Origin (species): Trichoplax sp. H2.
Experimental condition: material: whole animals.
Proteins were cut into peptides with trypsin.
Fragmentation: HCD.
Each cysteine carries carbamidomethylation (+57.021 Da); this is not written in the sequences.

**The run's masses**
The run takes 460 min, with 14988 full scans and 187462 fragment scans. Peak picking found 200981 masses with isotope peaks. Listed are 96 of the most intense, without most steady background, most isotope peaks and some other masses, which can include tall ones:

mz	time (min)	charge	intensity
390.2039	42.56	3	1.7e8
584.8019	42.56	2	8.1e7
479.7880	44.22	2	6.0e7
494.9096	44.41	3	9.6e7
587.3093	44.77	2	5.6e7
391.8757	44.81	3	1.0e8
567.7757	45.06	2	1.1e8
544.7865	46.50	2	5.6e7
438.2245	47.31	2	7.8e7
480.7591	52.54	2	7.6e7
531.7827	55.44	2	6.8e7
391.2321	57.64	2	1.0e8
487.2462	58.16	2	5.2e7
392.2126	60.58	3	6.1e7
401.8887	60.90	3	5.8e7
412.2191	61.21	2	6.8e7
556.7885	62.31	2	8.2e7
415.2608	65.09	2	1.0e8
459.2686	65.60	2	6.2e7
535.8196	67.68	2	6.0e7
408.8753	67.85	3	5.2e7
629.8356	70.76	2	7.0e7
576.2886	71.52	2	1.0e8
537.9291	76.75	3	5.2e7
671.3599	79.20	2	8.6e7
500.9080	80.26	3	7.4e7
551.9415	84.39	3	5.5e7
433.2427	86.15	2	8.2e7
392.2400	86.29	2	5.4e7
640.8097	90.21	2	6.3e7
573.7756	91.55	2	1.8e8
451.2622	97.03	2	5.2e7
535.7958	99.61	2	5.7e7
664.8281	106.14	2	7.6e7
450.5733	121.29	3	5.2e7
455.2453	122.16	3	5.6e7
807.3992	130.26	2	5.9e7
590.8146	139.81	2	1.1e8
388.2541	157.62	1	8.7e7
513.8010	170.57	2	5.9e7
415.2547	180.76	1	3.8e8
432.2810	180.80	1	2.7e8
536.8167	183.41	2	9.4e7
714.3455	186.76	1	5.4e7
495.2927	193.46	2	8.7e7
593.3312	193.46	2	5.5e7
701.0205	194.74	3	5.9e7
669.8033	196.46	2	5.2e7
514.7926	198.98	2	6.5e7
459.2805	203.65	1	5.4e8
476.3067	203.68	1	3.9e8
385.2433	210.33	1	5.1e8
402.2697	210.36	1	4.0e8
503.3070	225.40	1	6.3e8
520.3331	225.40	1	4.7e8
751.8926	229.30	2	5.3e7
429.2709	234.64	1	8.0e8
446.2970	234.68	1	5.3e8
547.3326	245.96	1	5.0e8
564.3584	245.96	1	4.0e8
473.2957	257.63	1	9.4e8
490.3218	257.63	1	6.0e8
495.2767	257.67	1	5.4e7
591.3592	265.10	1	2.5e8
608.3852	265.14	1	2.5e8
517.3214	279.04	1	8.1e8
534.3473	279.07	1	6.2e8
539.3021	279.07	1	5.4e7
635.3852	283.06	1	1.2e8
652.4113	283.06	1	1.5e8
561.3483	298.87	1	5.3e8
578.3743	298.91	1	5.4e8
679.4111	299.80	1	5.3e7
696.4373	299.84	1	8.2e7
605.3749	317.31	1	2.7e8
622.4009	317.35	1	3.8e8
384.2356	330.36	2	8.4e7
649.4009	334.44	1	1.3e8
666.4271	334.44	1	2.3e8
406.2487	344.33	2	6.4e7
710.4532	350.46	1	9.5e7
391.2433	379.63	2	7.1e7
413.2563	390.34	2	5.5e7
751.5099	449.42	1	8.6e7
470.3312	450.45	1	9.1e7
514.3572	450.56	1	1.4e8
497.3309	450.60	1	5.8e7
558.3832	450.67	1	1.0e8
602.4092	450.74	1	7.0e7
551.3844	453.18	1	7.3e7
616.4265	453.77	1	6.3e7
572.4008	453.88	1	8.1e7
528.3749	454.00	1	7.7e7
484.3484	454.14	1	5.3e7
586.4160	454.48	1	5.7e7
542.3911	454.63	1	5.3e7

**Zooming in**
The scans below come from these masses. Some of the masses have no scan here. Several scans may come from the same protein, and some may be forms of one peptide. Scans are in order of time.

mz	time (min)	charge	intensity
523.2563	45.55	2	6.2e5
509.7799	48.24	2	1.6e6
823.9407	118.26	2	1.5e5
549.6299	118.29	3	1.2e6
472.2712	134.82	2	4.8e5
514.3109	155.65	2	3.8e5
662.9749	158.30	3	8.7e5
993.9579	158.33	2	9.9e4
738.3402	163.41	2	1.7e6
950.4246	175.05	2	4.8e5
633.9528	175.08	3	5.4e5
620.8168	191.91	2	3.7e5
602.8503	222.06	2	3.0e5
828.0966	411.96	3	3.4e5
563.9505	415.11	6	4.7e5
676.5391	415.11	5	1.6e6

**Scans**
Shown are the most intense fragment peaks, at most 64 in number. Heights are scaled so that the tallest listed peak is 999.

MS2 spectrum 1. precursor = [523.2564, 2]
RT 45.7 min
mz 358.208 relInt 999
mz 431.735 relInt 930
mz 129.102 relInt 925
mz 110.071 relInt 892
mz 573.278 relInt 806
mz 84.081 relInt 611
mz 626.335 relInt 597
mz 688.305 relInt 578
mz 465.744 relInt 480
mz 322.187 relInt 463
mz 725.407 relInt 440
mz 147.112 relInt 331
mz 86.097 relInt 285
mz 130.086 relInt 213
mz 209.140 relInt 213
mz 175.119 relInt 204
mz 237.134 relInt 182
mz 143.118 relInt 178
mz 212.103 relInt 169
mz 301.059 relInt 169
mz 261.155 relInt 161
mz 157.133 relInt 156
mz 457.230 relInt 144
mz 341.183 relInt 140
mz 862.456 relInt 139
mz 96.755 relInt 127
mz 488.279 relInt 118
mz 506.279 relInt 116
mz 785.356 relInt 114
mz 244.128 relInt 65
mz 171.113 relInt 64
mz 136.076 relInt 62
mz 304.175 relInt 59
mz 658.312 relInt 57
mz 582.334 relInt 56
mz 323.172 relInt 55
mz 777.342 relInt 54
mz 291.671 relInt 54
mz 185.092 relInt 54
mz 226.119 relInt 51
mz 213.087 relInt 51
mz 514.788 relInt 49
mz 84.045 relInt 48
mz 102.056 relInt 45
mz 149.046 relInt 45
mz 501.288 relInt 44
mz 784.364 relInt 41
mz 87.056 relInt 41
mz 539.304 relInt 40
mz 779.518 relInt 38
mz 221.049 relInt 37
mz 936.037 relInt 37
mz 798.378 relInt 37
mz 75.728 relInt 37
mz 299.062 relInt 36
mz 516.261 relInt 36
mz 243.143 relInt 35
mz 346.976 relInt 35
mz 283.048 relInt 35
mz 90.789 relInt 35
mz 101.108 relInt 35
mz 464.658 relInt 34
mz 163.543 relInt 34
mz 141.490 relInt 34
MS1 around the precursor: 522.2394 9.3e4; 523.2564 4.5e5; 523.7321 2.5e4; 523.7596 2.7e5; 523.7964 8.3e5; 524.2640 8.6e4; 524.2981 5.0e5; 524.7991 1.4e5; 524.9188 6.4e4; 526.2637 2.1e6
Peptide candidates: {"DPFRGDPNK": "99%"}
Protein: Glutamine synthetase (TRIADDRAFT_49883, B3RP27, Trichoplax adhaerens)
Peak assignments: [(358.208, "y3"), (129.102, "y1-H2O"), (573.278, "b5"), (84.081, "immonium K-NH3"), (688.305, "b6"), (465.744, "y8++"), (147.112, "y1"), (130.086, "y1-NH3"), (261.155, "y2"), (457.230, "y8-NH3++"), (341.183, "y3-NH3"), (785.356, "b7"), (244.128, "y2-NH3"), (185.092, "a2"), (213.087, "b2"), (87.056, "immonium N"), (516.261, "b4"), (243.143, "y2-H2O"), (101.108, "immonium K")]
Likely co-fragmented peptide: ALHVSNHIR, 2+, precursor 523.80. Ions: y1 175.119, b3 322.187, y4 539.304, y5 626.335, y6 725.407

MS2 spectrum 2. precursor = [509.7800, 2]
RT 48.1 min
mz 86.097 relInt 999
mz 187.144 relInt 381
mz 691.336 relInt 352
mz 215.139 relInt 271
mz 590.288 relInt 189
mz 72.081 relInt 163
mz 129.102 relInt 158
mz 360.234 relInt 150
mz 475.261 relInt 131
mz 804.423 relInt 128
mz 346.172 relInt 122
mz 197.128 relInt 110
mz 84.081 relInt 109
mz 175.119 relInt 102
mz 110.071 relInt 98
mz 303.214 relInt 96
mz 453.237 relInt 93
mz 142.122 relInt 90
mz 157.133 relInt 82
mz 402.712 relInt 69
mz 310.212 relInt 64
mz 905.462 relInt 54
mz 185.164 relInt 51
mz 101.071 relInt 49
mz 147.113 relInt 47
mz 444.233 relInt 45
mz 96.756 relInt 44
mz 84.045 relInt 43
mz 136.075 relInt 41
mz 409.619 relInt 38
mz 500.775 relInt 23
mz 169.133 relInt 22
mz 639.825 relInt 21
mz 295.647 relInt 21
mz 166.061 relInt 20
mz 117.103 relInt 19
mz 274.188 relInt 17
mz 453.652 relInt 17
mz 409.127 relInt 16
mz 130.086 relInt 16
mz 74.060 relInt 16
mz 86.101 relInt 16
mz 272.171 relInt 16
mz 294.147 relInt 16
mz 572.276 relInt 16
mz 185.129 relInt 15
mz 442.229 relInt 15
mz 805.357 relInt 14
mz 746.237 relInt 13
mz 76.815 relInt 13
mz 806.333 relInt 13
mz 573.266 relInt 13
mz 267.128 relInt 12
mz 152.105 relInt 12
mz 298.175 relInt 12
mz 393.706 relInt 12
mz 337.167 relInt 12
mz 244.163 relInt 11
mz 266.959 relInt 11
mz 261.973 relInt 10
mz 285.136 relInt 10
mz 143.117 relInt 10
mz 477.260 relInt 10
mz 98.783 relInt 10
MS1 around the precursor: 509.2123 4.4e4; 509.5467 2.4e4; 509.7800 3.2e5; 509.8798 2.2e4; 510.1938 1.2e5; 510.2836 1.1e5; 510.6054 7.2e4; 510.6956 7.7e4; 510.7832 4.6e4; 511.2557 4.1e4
Peptide candidates: none found

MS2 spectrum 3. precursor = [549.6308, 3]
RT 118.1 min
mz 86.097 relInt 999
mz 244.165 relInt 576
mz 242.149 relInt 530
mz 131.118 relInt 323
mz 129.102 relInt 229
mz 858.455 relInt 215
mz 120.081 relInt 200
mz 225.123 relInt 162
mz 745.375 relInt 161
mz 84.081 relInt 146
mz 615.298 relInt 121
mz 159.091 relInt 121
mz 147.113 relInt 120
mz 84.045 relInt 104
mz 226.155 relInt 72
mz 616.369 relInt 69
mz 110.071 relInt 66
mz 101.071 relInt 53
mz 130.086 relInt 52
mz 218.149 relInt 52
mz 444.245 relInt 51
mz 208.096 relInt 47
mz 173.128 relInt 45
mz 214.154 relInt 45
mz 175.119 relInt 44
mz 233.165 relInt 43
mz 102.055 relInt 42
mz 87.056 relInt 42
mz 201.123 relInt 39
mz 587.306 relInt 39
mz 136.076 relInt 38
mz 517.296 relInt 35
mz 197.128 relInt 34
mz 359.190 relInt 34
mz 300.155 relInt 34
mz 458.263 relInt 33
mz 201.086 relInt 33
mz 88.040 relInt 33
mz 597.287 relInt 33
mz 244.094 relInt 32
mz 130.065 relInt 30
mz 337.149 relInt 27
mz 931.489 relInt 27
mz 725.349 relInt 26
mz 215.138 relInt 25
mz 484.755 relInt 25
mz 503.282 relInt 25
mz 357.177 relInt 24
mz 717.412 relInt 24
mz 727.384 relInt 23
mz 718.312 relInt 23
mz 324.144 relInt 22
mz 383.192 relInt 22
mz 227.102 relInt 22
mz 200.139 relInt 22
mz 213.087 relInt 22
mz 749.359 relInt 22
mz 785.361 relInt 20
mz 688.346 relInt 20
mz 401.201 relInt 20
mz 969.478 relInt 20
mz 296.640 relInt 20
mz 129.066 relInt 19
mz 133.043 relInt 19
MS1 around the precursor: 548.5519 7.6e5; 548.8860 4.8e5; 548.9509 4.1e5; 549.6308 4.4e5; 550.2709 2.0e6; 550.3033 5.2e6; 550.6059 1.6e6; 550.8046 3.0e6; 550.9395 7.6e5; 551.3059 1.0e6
Peptide candidates: {"IKNENPSFTVAEVAK": "90%"}
Protein: FACT complex subunit SSRP1 (TRIADDRAFT_64155, B3S4B9, Trichoplax adhaerens)
Peak assignments: [(86.097, "immonium L/I"), (129.102, "y1-H2O"), (120.081, "immonium F"), (84.081, "immonium K-NH3"), (147.113, "y1"), (84.045, "immonium E-H2O"), (616.369, "y6"), (130.086, "y1-NH3"), (218.149, "y2"), (102.055, "immonium E"), (87.056, "immonium N"), (201.123, "y2-NH3"), (517.296, "y5"), (300.155, "int(VAE)"), (717.412, "y7"), (200.139, "y2-H2O"), (401.201, "int(TVAE)")]

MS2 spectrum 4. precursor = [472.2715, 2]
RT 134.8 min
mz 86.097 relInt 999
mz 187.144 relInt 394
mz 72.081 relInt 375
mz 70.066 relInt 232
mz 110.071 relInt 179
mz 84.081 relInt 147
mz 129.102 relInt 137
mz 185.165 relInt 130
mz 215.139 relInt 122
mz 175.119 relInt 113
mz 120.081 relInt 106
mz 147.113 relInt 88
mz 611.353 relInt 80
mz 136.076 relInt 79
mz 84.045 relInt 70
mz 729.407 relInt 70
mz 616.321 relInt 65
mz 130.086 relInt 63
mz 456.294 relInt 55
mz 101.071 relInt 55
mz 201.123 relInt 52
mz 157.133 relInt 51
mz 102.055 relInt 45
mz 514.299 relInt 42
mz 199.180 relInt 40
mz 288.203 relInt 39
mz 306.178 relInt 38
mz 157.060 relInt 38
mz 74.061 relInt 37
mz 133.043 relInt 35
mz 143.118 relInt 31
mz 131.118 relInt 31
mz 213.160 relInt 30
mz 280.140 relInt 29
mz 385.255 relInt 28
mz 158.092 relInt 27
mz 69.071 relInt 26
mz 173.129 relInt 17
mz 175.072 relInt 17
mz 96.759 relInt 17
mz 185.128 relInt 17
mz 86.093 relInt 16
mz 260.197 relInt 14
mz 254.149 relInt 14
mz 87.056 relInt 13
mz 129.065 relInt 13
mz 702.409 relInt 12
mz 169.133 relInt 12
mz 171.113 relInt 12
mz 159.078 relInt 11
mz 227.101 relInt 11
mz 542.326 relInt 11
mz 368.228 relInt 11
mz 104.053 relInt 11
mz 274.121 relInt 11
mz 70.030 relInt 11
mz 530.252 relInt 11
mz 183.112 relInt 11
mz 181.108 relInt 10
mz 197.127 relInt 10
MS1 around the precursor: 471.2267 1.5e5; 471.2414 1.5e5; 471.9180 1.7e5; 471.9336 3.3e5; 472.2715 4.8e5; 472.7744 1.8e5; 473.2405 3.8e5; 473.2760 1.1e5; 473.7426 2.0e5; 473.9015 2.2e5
Peptide candidates: {"TILCAPIR": "99%"}
Protein: Phosphodiesterase (TRIADDRAFT_50691, B3S4Q2, Trichoplax adhaerens)
Peak assignments: [(86.097, "immonium L/I"), (187.144, "a2"), (70.066, "immonium P"), (215.139, "b2"), (175.119, "y1"), (729.407, "y6"), (616.321, "y5"), (456.294, "y4"), (288.203, "y2"), (74.061, "a1"), (133.043, "immonium C(cam)"), (385.255, "y3"), (158.092, "y1-NH3"), (368.228, "y3-NH3"), (274.121, "int(LC)"), (197.127, "b2-H2O")]

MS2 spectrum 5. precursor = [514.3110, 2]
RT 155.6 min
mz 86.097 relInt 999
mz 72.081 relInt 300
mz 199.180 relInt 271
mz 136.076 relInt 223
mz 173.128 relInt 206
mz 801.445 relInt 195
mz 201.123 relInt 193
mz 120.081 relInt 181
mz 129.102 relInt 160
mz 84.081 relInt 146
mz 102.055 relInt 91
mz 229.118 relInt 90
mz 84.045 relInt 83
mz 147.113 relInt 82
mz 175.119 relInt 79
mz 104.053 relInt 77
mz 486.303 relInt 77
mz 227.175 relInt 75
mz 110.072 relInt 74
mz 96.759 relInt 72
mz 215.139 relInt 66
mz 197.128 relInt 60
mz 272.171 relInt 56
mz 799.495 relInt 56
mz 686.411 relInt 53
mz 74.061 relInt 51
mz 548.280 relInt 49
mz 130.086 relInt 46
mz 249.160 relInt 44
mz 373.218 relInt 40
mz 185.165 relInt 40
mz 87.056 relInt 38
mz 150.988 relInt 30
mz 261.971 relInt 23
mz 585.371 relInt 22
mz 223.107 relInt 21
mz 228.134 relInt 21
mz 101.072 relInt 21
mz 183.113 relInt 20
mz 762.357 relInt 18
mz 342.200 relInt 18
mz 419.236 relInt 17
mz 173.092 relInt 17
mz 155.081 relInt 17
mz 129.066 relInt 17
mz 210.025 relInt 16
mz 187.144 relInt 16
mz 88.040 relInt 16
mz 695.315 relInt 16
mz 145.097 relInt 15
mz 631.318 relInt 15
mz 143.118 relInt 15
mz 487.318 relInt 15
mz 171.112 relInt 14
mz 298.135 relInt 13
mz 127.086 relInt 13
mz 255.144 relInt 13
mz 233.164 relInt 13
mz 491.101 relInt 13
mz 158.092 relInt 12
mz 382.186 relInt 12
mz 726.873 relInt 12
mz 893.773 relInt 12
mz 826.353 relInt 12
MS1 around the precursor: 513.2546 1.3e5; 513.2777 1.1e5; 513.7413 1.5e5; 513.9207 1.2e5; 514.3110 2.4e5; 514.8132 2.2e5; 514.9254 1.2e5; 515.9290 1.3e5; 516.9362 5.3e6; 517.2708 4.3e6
Peptide candidates: {"LIDTVITPR": "99%"}
Protein: Cytoplasmic dynein 2 light intermediate chain 1 (TRIADDRAFT_58820, B3S3R7, Trichoplax adhaerens)
Peak assignments: [(86.097, "immonium L/I"), (72.081, "immonium V"), (199.180, "a2"), (173.128, "int(TV-CO)"), (801.445, "y7"), (201.123, "int(TV)"), (229.118, "int(ID)"), (175.119, "y1"), (486.303, "y4"), (227.175, "b2"), (215.139, "int(IT)"), (197.128, "int(IT-H2O)"), (272.171, "y2"), (686.411, "y6"), (74.061, "immonium T"), (373.218, "y3"), (585.371, "y5"), (183.113, "int(TV-H2O)"), (342.200, "b3"), (187.144, "int(IT-CO)"), (88.040, "immonium D"), (255.144, "y2-NH3"), (158.092, "y1-NH3")]

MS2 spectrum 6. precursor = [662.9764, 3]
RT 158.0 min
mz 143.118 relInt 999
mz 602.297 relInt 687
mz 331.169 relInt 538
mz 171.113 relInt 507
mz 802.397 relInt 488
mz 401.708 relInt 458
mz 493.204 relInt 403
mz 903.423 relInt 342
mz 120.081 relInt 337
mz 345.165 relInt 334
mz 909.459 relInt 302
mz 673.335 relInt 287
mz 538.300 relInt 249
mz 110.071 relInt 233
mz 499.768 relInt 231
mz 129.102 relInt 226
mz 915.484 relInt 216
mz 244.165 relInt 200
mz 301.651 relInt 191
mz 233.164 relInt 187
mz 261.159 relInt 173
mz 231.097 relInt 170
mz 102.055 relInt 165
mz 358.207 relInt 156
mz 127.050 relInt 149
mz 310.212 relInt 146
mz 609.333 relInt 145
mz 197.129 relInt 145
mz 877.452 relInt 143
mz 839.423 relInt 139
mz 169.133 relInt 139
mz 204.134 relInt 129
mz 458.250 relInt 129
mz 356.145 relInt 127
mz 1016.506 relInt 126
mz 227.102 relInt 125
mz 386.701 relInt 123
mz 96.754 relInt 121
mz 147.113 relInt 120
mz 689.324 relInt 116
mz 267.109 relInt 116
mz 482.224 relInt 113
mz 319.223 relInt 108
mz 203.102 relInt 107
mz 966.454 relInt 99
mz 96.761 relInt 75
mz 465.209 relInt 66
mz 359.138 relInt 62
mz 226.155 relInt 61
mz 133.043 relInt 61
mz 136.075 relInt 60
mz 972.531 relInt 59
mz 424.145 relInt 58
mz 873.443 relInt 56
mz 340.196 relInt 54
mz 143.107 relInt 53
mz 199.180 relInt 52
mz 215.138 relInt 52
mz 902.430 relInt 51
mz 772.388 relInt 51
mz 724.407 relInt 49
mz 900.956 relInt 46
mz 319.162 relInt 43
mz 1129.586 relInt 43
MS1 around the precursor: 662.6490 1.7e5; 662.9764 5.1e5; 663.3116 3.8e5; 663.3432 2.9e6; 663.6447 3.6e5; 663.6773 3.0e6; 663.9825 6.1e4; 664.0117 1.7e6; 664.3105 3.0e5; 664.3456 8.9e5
Peptide candidates: {"GDPNKLVLCDTEYYDGK": "90%"}
Protein: Glutamine synthetase (TRIADDRAFT_49883, B3RP27, Trichoplax adhaerens)
Peak assignments: [(802.397, "y13++"), (129.102, "y1-H2O"), (102.055, "immonium E"), (204.134, "y2"), (147.113, "y1"), (482.224, "y4"), (133.043, "immonium C(cam)"), (136.075, "immonium Y"), (724.407, "b7"), (319.162, "y3")]

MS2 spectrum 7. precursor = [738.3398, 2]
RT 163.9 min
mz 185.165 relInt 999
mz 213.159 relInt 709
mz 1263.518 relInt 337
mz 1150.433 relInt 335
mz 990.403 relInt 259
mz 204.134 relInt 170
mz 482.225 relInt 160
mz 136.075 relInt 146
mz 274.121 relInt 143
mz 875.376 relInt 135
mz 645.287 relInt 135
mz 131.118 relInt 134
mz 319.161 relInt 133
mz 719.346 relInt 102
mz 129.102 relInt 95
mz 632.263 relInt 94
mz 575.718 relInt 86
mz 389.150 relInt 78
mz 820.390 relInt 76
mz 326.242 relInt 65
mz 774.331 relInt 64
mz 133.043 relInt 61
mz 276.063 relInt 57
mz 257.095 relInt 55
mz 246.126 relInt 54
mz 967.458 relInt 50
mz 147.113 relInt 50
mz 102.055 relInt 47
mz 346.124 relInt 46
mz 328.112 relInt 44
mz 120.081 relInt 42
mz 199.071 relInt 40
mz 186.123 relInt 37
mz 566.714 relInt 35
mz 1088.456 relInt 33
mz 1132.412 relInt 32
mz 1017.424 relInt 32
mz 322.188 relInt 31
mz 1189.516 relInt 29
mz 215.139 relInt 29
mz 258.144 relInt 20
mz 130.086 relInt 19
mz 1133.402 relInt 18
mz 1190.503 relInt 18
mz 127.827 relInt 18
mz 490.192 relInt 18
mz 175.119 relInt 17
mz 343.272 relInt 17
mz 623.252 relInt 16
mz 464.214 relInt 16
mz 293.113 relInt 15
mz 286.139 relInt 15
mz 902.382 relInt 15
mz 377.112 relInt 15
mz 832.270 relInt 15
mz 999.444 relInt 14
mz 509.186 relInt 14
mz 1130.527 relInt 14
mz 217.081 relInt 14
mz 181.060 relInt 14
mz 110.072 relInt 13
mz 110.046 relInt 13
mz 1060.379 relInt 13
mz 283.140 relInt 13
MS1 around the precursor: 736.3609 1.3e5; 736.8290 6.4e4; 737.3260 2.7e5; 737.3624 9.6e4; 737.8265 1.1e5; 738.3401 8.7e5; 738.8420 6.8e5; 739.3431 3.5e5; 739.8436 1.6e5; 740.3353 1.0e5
Relative to scan 6, the neutral mass is about 511.24 Da lighter. Recurring here: that scan's y1, y2, y3 and y4. Shifted by that mass: that scan's b7 to 213.159 (b2 here).
Peptide candidates: {"LVLCDTEYYDGK": "99%"}
Protein: Glutamine synthetase (TRIADDRAFT_49883, B3RP27, Trichoplax adhaerens)
Peak assignments: [(185.165, "a2"), (213.159, "b2"), (1263.518, "y10"), (1150.433, "y9"), (990.403, "y8"), (204.134, "y2"), (482.225, "y4"), (136.075, "immonium Y"), (274.121, "int(LC)"), (875.376, "y7"), (645.287, "y5"), (319.161, "y3"), (129.102, "y1-H2O"), (632.263, "y10++"), (575.718, "y9++"), (389.150, "int(LCD)"), (326.242, "b3"), (774.331, "y6"), (133.043, "immonium C(cam)"), (276.063, "int(CD)"), (246.126, "int(LC-CO)"), (147.113, "y1"), (102.055, "immonium E"), (346.124, "int(DTE)"), (328.112, "int(DTE-H2O)"), (199.071, "int(DT-H2O)"), (186.123, "y2-H2O"), (566.714, "y9-H2O++"), (130.086, "y1-NH3"), (1133.402, "y9-NH3"), (490.192, "int(LCDT)"), (623.252, "y10-H2O++"), (464.214, "y4-H2O"), (293.113, "int(EY)"), (377.112, "int(CDT)"), (509.186, "int(DTEY)"), (217.081, "int(DT)")]

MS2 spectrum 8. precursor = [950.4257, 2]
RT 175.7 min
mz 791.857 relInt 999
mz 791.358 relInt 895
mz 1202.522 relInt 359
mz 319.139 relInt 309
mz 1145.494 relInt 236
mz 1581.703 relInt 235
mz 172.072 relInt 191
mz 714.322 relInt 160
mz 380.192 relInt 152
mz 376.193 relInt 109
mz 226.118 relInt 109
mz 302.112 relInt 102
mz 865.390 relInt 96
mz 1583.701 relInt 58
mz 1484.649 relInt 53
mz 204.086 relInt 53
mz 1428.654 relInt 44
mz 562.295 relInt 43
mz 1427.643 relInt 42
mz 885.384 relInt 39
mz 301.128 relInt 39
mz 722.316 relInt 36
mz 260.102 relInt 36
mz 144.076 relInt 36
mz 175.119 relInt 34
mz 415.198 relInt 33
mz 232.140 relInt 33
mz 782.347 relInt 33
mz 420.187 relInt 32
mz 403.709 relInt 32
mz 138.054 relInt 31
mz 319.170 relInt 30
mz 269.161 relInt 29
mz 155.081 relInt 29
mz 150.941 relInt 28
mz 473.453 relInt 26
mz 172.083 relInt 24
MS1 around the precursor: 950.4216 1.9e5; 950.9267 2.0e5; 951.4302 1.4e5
Peptide candidates: {"NGFPGPQGPYYCSVGSGR": "99%"}
Protein: Glutamine synthetase (TRIADDRAFT_49883, B3RP27, Trichoplax adhaerens)
Peak assignments: [(791.857, "y15++ isotope"), (791.358, "y15++"), (1202.522, "y11"), (319.139, "b3"), (1145.494, "y10"), (1581.703, "b15"), (172.072, "b2"), (714.322, "y13++"), (380.192, "int(PGPQ)"), (376.193, "y4"), (226.118, "int(PQ)"), (302.112, "b3-NH3"), (1484.649, "y14"), (1428.654, "y13 isotope"), (562.295, "y6"), (1427.643, "y13"), (885.384, "y8"), (301.128, "b3-H2O"), (722.316, "y7"), (144.076, "a2"), (175.119, "y1"), (232.140, "y2"), (782.347, "y15-H2O++"), (319.170, "y3"), (155.081, "int(PG)")]

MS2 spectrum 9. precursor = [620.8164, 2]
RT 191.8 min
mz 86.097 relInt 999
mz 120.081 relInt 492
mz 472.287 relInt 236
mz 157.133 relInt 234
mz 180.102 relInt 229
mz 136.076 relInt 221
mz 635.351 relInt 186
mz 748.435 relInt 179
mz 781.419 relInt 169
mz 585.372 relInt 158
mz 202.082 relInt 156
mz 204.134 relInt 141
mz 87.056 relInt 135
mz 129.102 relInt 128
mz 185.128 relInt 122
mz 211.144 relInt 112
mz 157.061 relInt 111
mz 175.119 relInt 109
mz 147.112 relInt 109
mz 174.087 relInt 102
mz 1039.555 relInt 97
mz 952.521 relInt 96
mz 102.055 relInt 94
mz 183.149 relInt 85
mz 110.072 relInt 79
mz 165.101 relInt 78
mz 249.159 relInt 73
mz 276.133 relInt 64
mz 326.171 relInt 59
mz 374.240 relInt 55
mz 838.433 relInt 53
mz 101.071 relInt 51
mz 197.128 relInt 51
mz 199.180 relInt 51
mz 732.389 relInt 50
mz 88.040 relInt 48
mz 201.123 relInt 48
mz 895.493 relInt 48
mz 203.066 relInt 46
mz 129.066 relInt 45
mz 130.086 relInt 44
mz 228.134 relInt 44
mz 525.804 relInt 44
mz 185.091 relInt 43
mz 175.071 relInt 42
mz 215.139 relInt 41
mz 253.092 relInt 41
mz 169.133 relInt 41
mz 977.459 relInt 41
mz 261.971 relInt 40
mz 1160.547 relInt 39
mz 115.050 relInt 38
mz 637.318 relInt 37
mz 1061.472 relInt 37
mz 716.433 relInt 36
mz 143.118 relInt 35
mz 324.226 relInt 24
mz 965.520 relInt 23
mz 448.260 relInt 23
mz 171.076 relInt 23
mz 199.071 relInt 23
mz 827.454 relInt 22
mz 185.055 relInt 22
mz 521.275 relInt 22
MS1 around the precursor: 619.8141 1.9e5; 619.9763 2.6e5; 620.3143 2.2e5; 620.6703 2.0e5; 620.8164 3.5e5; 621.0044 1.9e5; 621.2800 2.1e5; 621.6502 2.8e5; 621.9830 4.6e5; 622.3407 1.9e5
Peptide candidates: {"NSSGFLYPLSR": "90%"}
Protein: FACT complex subunit SSRP1 (TRIADDRAFT_64155, B3S4B9, Trichoplax adhaerens)
Peak assignments: [(86.097, "immonium L/I"), (120.081, "immonium F"), (472.287, "y4"), (136.076, "immonium Y"), (635.351, "y5"), (748.435, "y6"), (202.082, "b2"), (87.056, "a1"), (211.144, "int(PL)"), (157.061, "int(SS-H2O)"), (175.119, "y1"), (174.087, "a2"), (1039.555, "y9"), (952.521, "y8"), (183.149, "int(PL-CO)"), (201.123, "int(LS)"), (175.071, "int(SS)"), (185.055, "b2-NH3"), (521.275, "int(FLYP)")]

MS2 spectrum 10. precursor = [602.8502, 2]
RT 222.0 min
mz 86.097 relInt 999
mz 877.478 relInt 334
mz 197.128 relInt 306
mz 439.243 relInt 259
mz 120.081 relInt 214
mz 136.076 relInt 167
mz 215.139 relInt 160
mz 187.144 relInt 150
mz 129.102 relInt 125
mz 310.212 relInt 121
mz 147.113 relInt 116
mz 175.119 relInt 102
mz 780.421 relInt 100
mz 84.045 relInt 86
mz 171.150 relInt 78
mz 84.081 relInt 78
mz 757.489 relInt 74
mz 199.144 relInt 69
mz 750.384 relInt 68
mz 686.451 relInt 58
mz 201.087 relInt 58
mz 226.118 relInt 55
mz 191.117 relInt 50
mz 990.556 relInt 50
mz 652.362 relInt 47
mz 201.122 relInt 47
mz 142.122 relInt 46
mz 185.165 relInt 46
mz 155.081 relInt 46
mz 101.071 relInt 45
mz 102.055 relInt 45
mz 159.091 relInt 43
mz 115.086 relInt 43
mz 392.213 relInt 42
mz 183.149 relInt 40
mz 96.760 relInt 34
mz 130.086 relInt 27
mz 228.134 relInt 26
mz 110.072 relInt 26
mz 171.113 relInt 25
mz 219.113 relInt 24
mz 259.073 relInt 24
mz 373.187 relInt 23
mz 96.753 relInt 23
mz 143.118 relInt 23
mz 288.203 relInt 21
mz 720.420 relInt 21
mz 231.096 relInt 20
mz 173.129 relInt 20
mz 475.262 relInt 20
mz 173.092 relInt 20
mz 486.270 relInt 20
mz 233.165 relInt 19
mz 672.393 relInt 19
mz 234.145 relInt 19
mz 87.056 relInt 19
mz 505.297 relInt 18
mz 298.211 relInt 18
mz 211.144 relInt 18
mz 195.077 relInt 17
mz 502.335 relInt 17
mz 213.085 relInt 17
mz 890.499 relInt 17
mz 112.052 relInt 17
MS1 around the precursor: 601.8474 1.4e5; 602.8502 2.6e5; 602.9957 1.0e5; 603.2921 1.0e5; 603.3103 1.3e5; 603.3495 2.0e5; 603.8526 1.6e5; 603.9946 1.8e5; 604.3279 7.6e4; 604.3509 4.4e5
Peptide candidates: {"ITLPGAFIGSTK": "99%"}
Protein: FACT complex subunit SSRP1 (TRIADDRAFT_64155, B3S4B9, Trichoplax adhaerens)
Peak assignments: [(86.097, "immonium L/I"), (877.478, "y9"), (197.128, "b2-H2O"), (439.243, "y9++"), (120.081, "immonium F"), (215.139, "b2"), (187.144, "a2"), (129.102, "y1-H2O"), (310.212, "b3-H2O"), (147.113, "y1"), (780.421, "y8"), (84.081, "immonium K-NH3"), (226.118, "int(PGA)"), (191.117, "int(AF-CO)"), (990.556, "y10"), (652.362, "y6"), (155.081, "int(PG)"), (392.213, "y4"), (183.149, "int(LP-CO)"), (130.086, "y1-NH3"), (171.113, "int(IG)"), (219.113, "int(AF)"), (373.187, "int(PGAF)"), (143.118, "int(IG-CO)"), (486.270, "int(PGAFI)"), (505.297, "y5"), (211.144, "int(LP)")]

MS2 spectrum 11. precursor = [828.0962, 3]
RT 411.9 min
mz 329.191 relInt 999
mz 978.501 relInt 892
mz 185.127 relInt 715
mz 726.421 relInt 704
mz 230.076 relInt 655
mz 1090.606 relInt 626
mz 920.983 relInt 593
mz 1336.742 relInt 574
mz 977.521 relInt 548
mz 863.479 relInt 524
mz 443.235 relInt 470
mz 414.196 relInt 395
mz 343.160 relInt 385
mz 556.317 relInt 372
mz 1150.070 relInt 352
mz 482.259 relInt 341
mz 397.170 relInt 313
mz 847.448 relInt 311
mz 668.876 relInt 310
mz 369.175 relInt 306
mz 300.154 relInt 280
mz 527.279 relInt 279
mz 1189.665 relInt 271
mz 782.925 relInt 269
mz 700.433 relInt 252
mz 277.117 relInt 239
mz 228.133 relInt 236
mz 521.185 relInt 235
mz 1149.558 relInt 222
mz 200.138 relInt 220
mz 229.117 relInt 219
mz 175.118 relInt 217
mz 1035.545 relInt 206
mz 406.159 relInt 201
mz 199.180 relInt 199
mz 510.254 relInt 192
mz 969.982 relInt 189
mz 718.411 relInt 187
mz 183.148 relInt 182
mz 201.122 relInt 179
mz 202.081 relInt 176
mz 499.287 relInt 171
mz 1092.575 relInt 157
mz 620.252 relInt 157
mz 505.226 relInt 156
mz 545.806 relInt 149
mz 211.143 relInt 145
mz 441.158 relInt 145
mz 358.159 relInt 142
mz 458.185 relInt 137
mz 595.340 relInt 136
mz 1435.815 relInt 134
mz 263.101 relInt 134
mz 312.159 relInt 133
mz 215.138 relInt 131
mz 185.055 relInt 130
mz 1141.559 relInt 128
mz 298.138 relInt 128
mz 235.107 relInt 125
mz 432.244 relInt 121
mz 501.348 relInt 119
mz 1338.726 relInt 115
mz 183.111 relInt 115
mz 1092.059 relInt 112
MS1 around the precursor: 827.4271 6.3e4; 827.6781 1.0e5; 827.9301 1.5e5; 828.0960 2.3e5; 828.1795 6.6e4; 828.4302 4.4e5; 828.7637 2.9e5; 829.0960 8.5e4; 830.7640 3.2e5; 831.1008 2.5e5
Peptide candidates: {"AIDNLDFEEVFVLNHGILNPGR": "99%"}
Protein: FACT complex subunit SSRP1 (TRIADDRAFT_64155, B3S4B9, Trichoplax adhaerens)
Peak assignments: [(329.191, "y3"), (978.501, "y17++"), (185.127, "b2"), (726.421, "y7"), (230.076, "int(DN)"), (1090.606, "y10"), (920.983, "y16++"), (1336.742, "y12"), (977.521, "y9"), (863.479, "y8"), (443.235, "y4"), (414.196, "b4"), (343.160, "int(IDN)"), (556.317, "y5"), (397.170, "b4-NH3"), (847.448, "y15++"), (668.876, "y12++"), (300.154, "b3"), (527.279, "b5"), (1189.665, "y11"), (782.925, "y14++"), (277.117, "int(FE)"), (228.133, "int(NL)"), (521.185, "int(DFEE)"), (200.138, "int(NL-CO)"), (229.117, "int(ID)"), (175.118, "y1"), (406.159, "int(FEE)"), (510.254, "b5-NH3"), (969.982, "y17-NH3++"), (718.411, "y13++"), (201.122, "int(ID-CO)"), (202.081, "int(DN-CO)"), (499.287, "a5"), (505.226, "int(LDFE)"), (545.806, "y10++"), (358.159, "int(EEV)"), (458.185, "int(DNLD)"), (595.340, "y11++"), (1435.815, "y13"), (263.101, "int(DF)"), (235.107, "int(DF-CO)"), (432.244, "y8++"), (1092.059, "y19++")]

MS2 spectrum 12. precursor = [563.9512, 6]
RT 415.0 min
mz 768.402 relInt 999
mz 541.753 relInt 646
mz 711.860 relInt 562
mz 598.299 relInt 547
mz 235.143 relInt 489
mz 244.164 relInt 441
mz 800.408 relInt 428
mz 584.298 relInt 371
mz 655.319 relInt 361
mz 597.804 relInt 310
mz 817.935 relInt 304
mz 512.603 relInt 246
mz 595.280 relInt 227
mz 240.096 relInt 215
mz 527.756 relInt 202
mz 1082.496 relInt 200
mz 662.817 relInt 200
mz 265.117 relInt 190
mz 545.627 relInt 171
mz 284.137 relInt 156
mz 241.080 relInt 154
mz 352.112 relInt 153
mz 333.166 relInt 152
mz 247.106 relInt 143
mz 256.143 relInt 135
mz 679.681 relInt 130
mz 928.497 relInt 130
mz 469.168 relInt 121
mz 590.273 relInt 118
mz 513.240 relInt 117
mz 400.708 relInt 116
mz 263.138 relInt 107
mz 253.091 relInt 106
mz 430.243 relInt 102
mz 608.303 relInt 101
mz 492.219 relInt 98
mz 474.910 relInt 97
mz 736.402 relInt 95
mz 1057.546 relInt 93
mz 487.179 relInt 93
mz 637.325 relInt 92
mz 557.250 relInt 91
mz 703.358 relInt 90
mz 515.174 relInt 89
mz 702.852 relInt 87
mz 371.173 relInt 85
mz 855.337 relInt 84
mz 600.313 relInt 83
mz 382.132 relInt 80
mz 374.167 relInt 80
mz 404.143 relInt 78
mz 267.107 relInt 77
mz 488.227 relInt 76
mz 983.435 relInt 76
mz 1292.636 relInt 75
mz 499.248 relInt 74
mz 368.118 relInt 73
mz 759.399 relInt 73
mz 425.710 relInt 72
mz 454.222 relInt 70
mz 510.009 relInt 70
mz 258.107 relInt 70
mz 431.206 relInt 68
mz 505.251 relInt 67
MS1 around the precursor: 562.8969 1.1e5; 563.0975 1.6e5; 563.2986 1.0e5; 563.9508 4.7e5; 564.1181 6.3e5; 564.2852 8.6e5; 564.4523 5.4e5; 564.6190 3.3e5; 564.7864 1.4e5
Peptide candidates: {"VKDDHPWFGIEQEYVLLDHEKPLCWPK": "99%"}
Protein: Glutamine synthetase (TRIADDRAFT_49883, B3RP27, Trichoplax adhaerens)
Peak assignments: [(768.402, "y12++"), (541.753, "b9++"), (711.860, "y11++"), (598.299, "b10++"), (235.143, "int(YV-CO)"), (244.164, "y2"), (800.408, "y6"), (655.319, "y10++"), (597.804, "y9++"), (817.935, "y13++"), (512.603, "y12+++"), (595.280, "b5"), (240.096, "int(EQ-H2O)"), (1082.496, "b9"), (662.817, "b11++"), (545.627, "y13+++"), (284.137, "int(PW)"), (256.143, "int(PW-CO)"), (928.497, "y7"), (590.273, "y4"), (513.240, "b8++"), (400.708, "y6++"), (263.138, "int(YV)"), (253.091, "int(DH)"), (430.243, "y3"), (474.910, "y11+++"), (1057.546, "y8"), (557.250, "int(PLCW)"), (703.358, "y5"), (702.852, "y11-H2O++"), (371.173, "int(PLC)"), (382.132, "int(DHE)"), (267.107, "int(HE)"), (488.227, "int(PWFG)"), (368.118, "int(DDH)"), (759.399, "y12-H2O++"), (258.107, "int(EQ)"), (431.206, "int(PWF)")]

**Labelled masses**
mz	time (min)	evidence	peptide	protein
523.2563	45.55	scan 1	DPFRGDPNK	Glutamine synthetase (B3RP27)
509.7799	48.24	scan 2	unknown	-
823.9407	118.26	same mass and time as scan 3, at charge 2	IKNENPSFTVAEVAK	FACT complex subunit SSRP1 (B3S4B9)
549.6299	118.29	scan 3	IKNENPSFTVAEVAK	FACT complex subunit SSRP1 (B3S4B9)
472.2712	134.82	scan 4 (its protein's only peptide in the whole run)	TILCAPIR	Phosphodiesterase (B3S4Q2) (rests on one peptide)
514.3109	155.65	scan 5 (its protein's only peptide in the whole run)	LIDTVITPR	Cytoplasmic dynein 2 light intermediate chain 1 (B3S3R7) (rests on one peptide)
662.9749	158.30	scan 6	GDPNKLVLCDTEYYDGK	Glutamine synthetase (B3RP27)
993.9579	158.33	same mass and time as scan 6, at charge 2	GDPNKLVLCDTEYYDGK	Glutamine synthetase (B3RP27)
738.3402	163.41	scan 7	LVLCDTEYYDGK	Glutamine synthetase (B3RP27)
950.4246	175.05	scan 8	NGFPGPQGPYYCSVGSGR	Glutamine synthetase (B3RP27)
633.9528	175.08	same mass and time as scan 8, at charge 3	NGFPGPQGPYYCSVGSGR	Glutamine synthetase (B3RP27)
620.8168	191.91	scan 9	NSSGFLYPLSR	FACT complex subunit SSRP1 (B3S4B9)
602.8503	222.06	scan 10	ITLPGAFIGSTK	FACT complex subunit SSRP1 (B3S4B9)
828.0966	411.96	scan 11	AIDNLDFEEVFVLNHGILNPGR	FACT complex subunit SSRP1 (B3S4B9)
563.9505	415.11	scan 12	VKDDHPWFGIEQEYVLLDHEKPLCWPK	Glutamine synthetase (B3RP27)
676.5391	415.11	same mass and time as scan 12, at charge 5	VKDDHPWFGIEQEYVLLDHEKPLCWPK	Glutamine synthetase (B3RP27)

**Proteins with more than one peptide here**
- Scans 1, 6, 7, 8 and 12: 5 peptides of Glutamine synthetase (TRIADDRAFT_49883, B3RP27, Trichoplax adhaerens). These scans cover residues 70-90 and 107-151 of its 349 residues.
- Scans 3, 9, 10 and 11: 4 peptides of FACT complex subunit SSRP1 (TRIADDRAFT_64155, B3S4B9, Trichoplax adhaerens). These scans cover residues 2-23, 327-338, 348-358 and 573-587 of its 694 residues.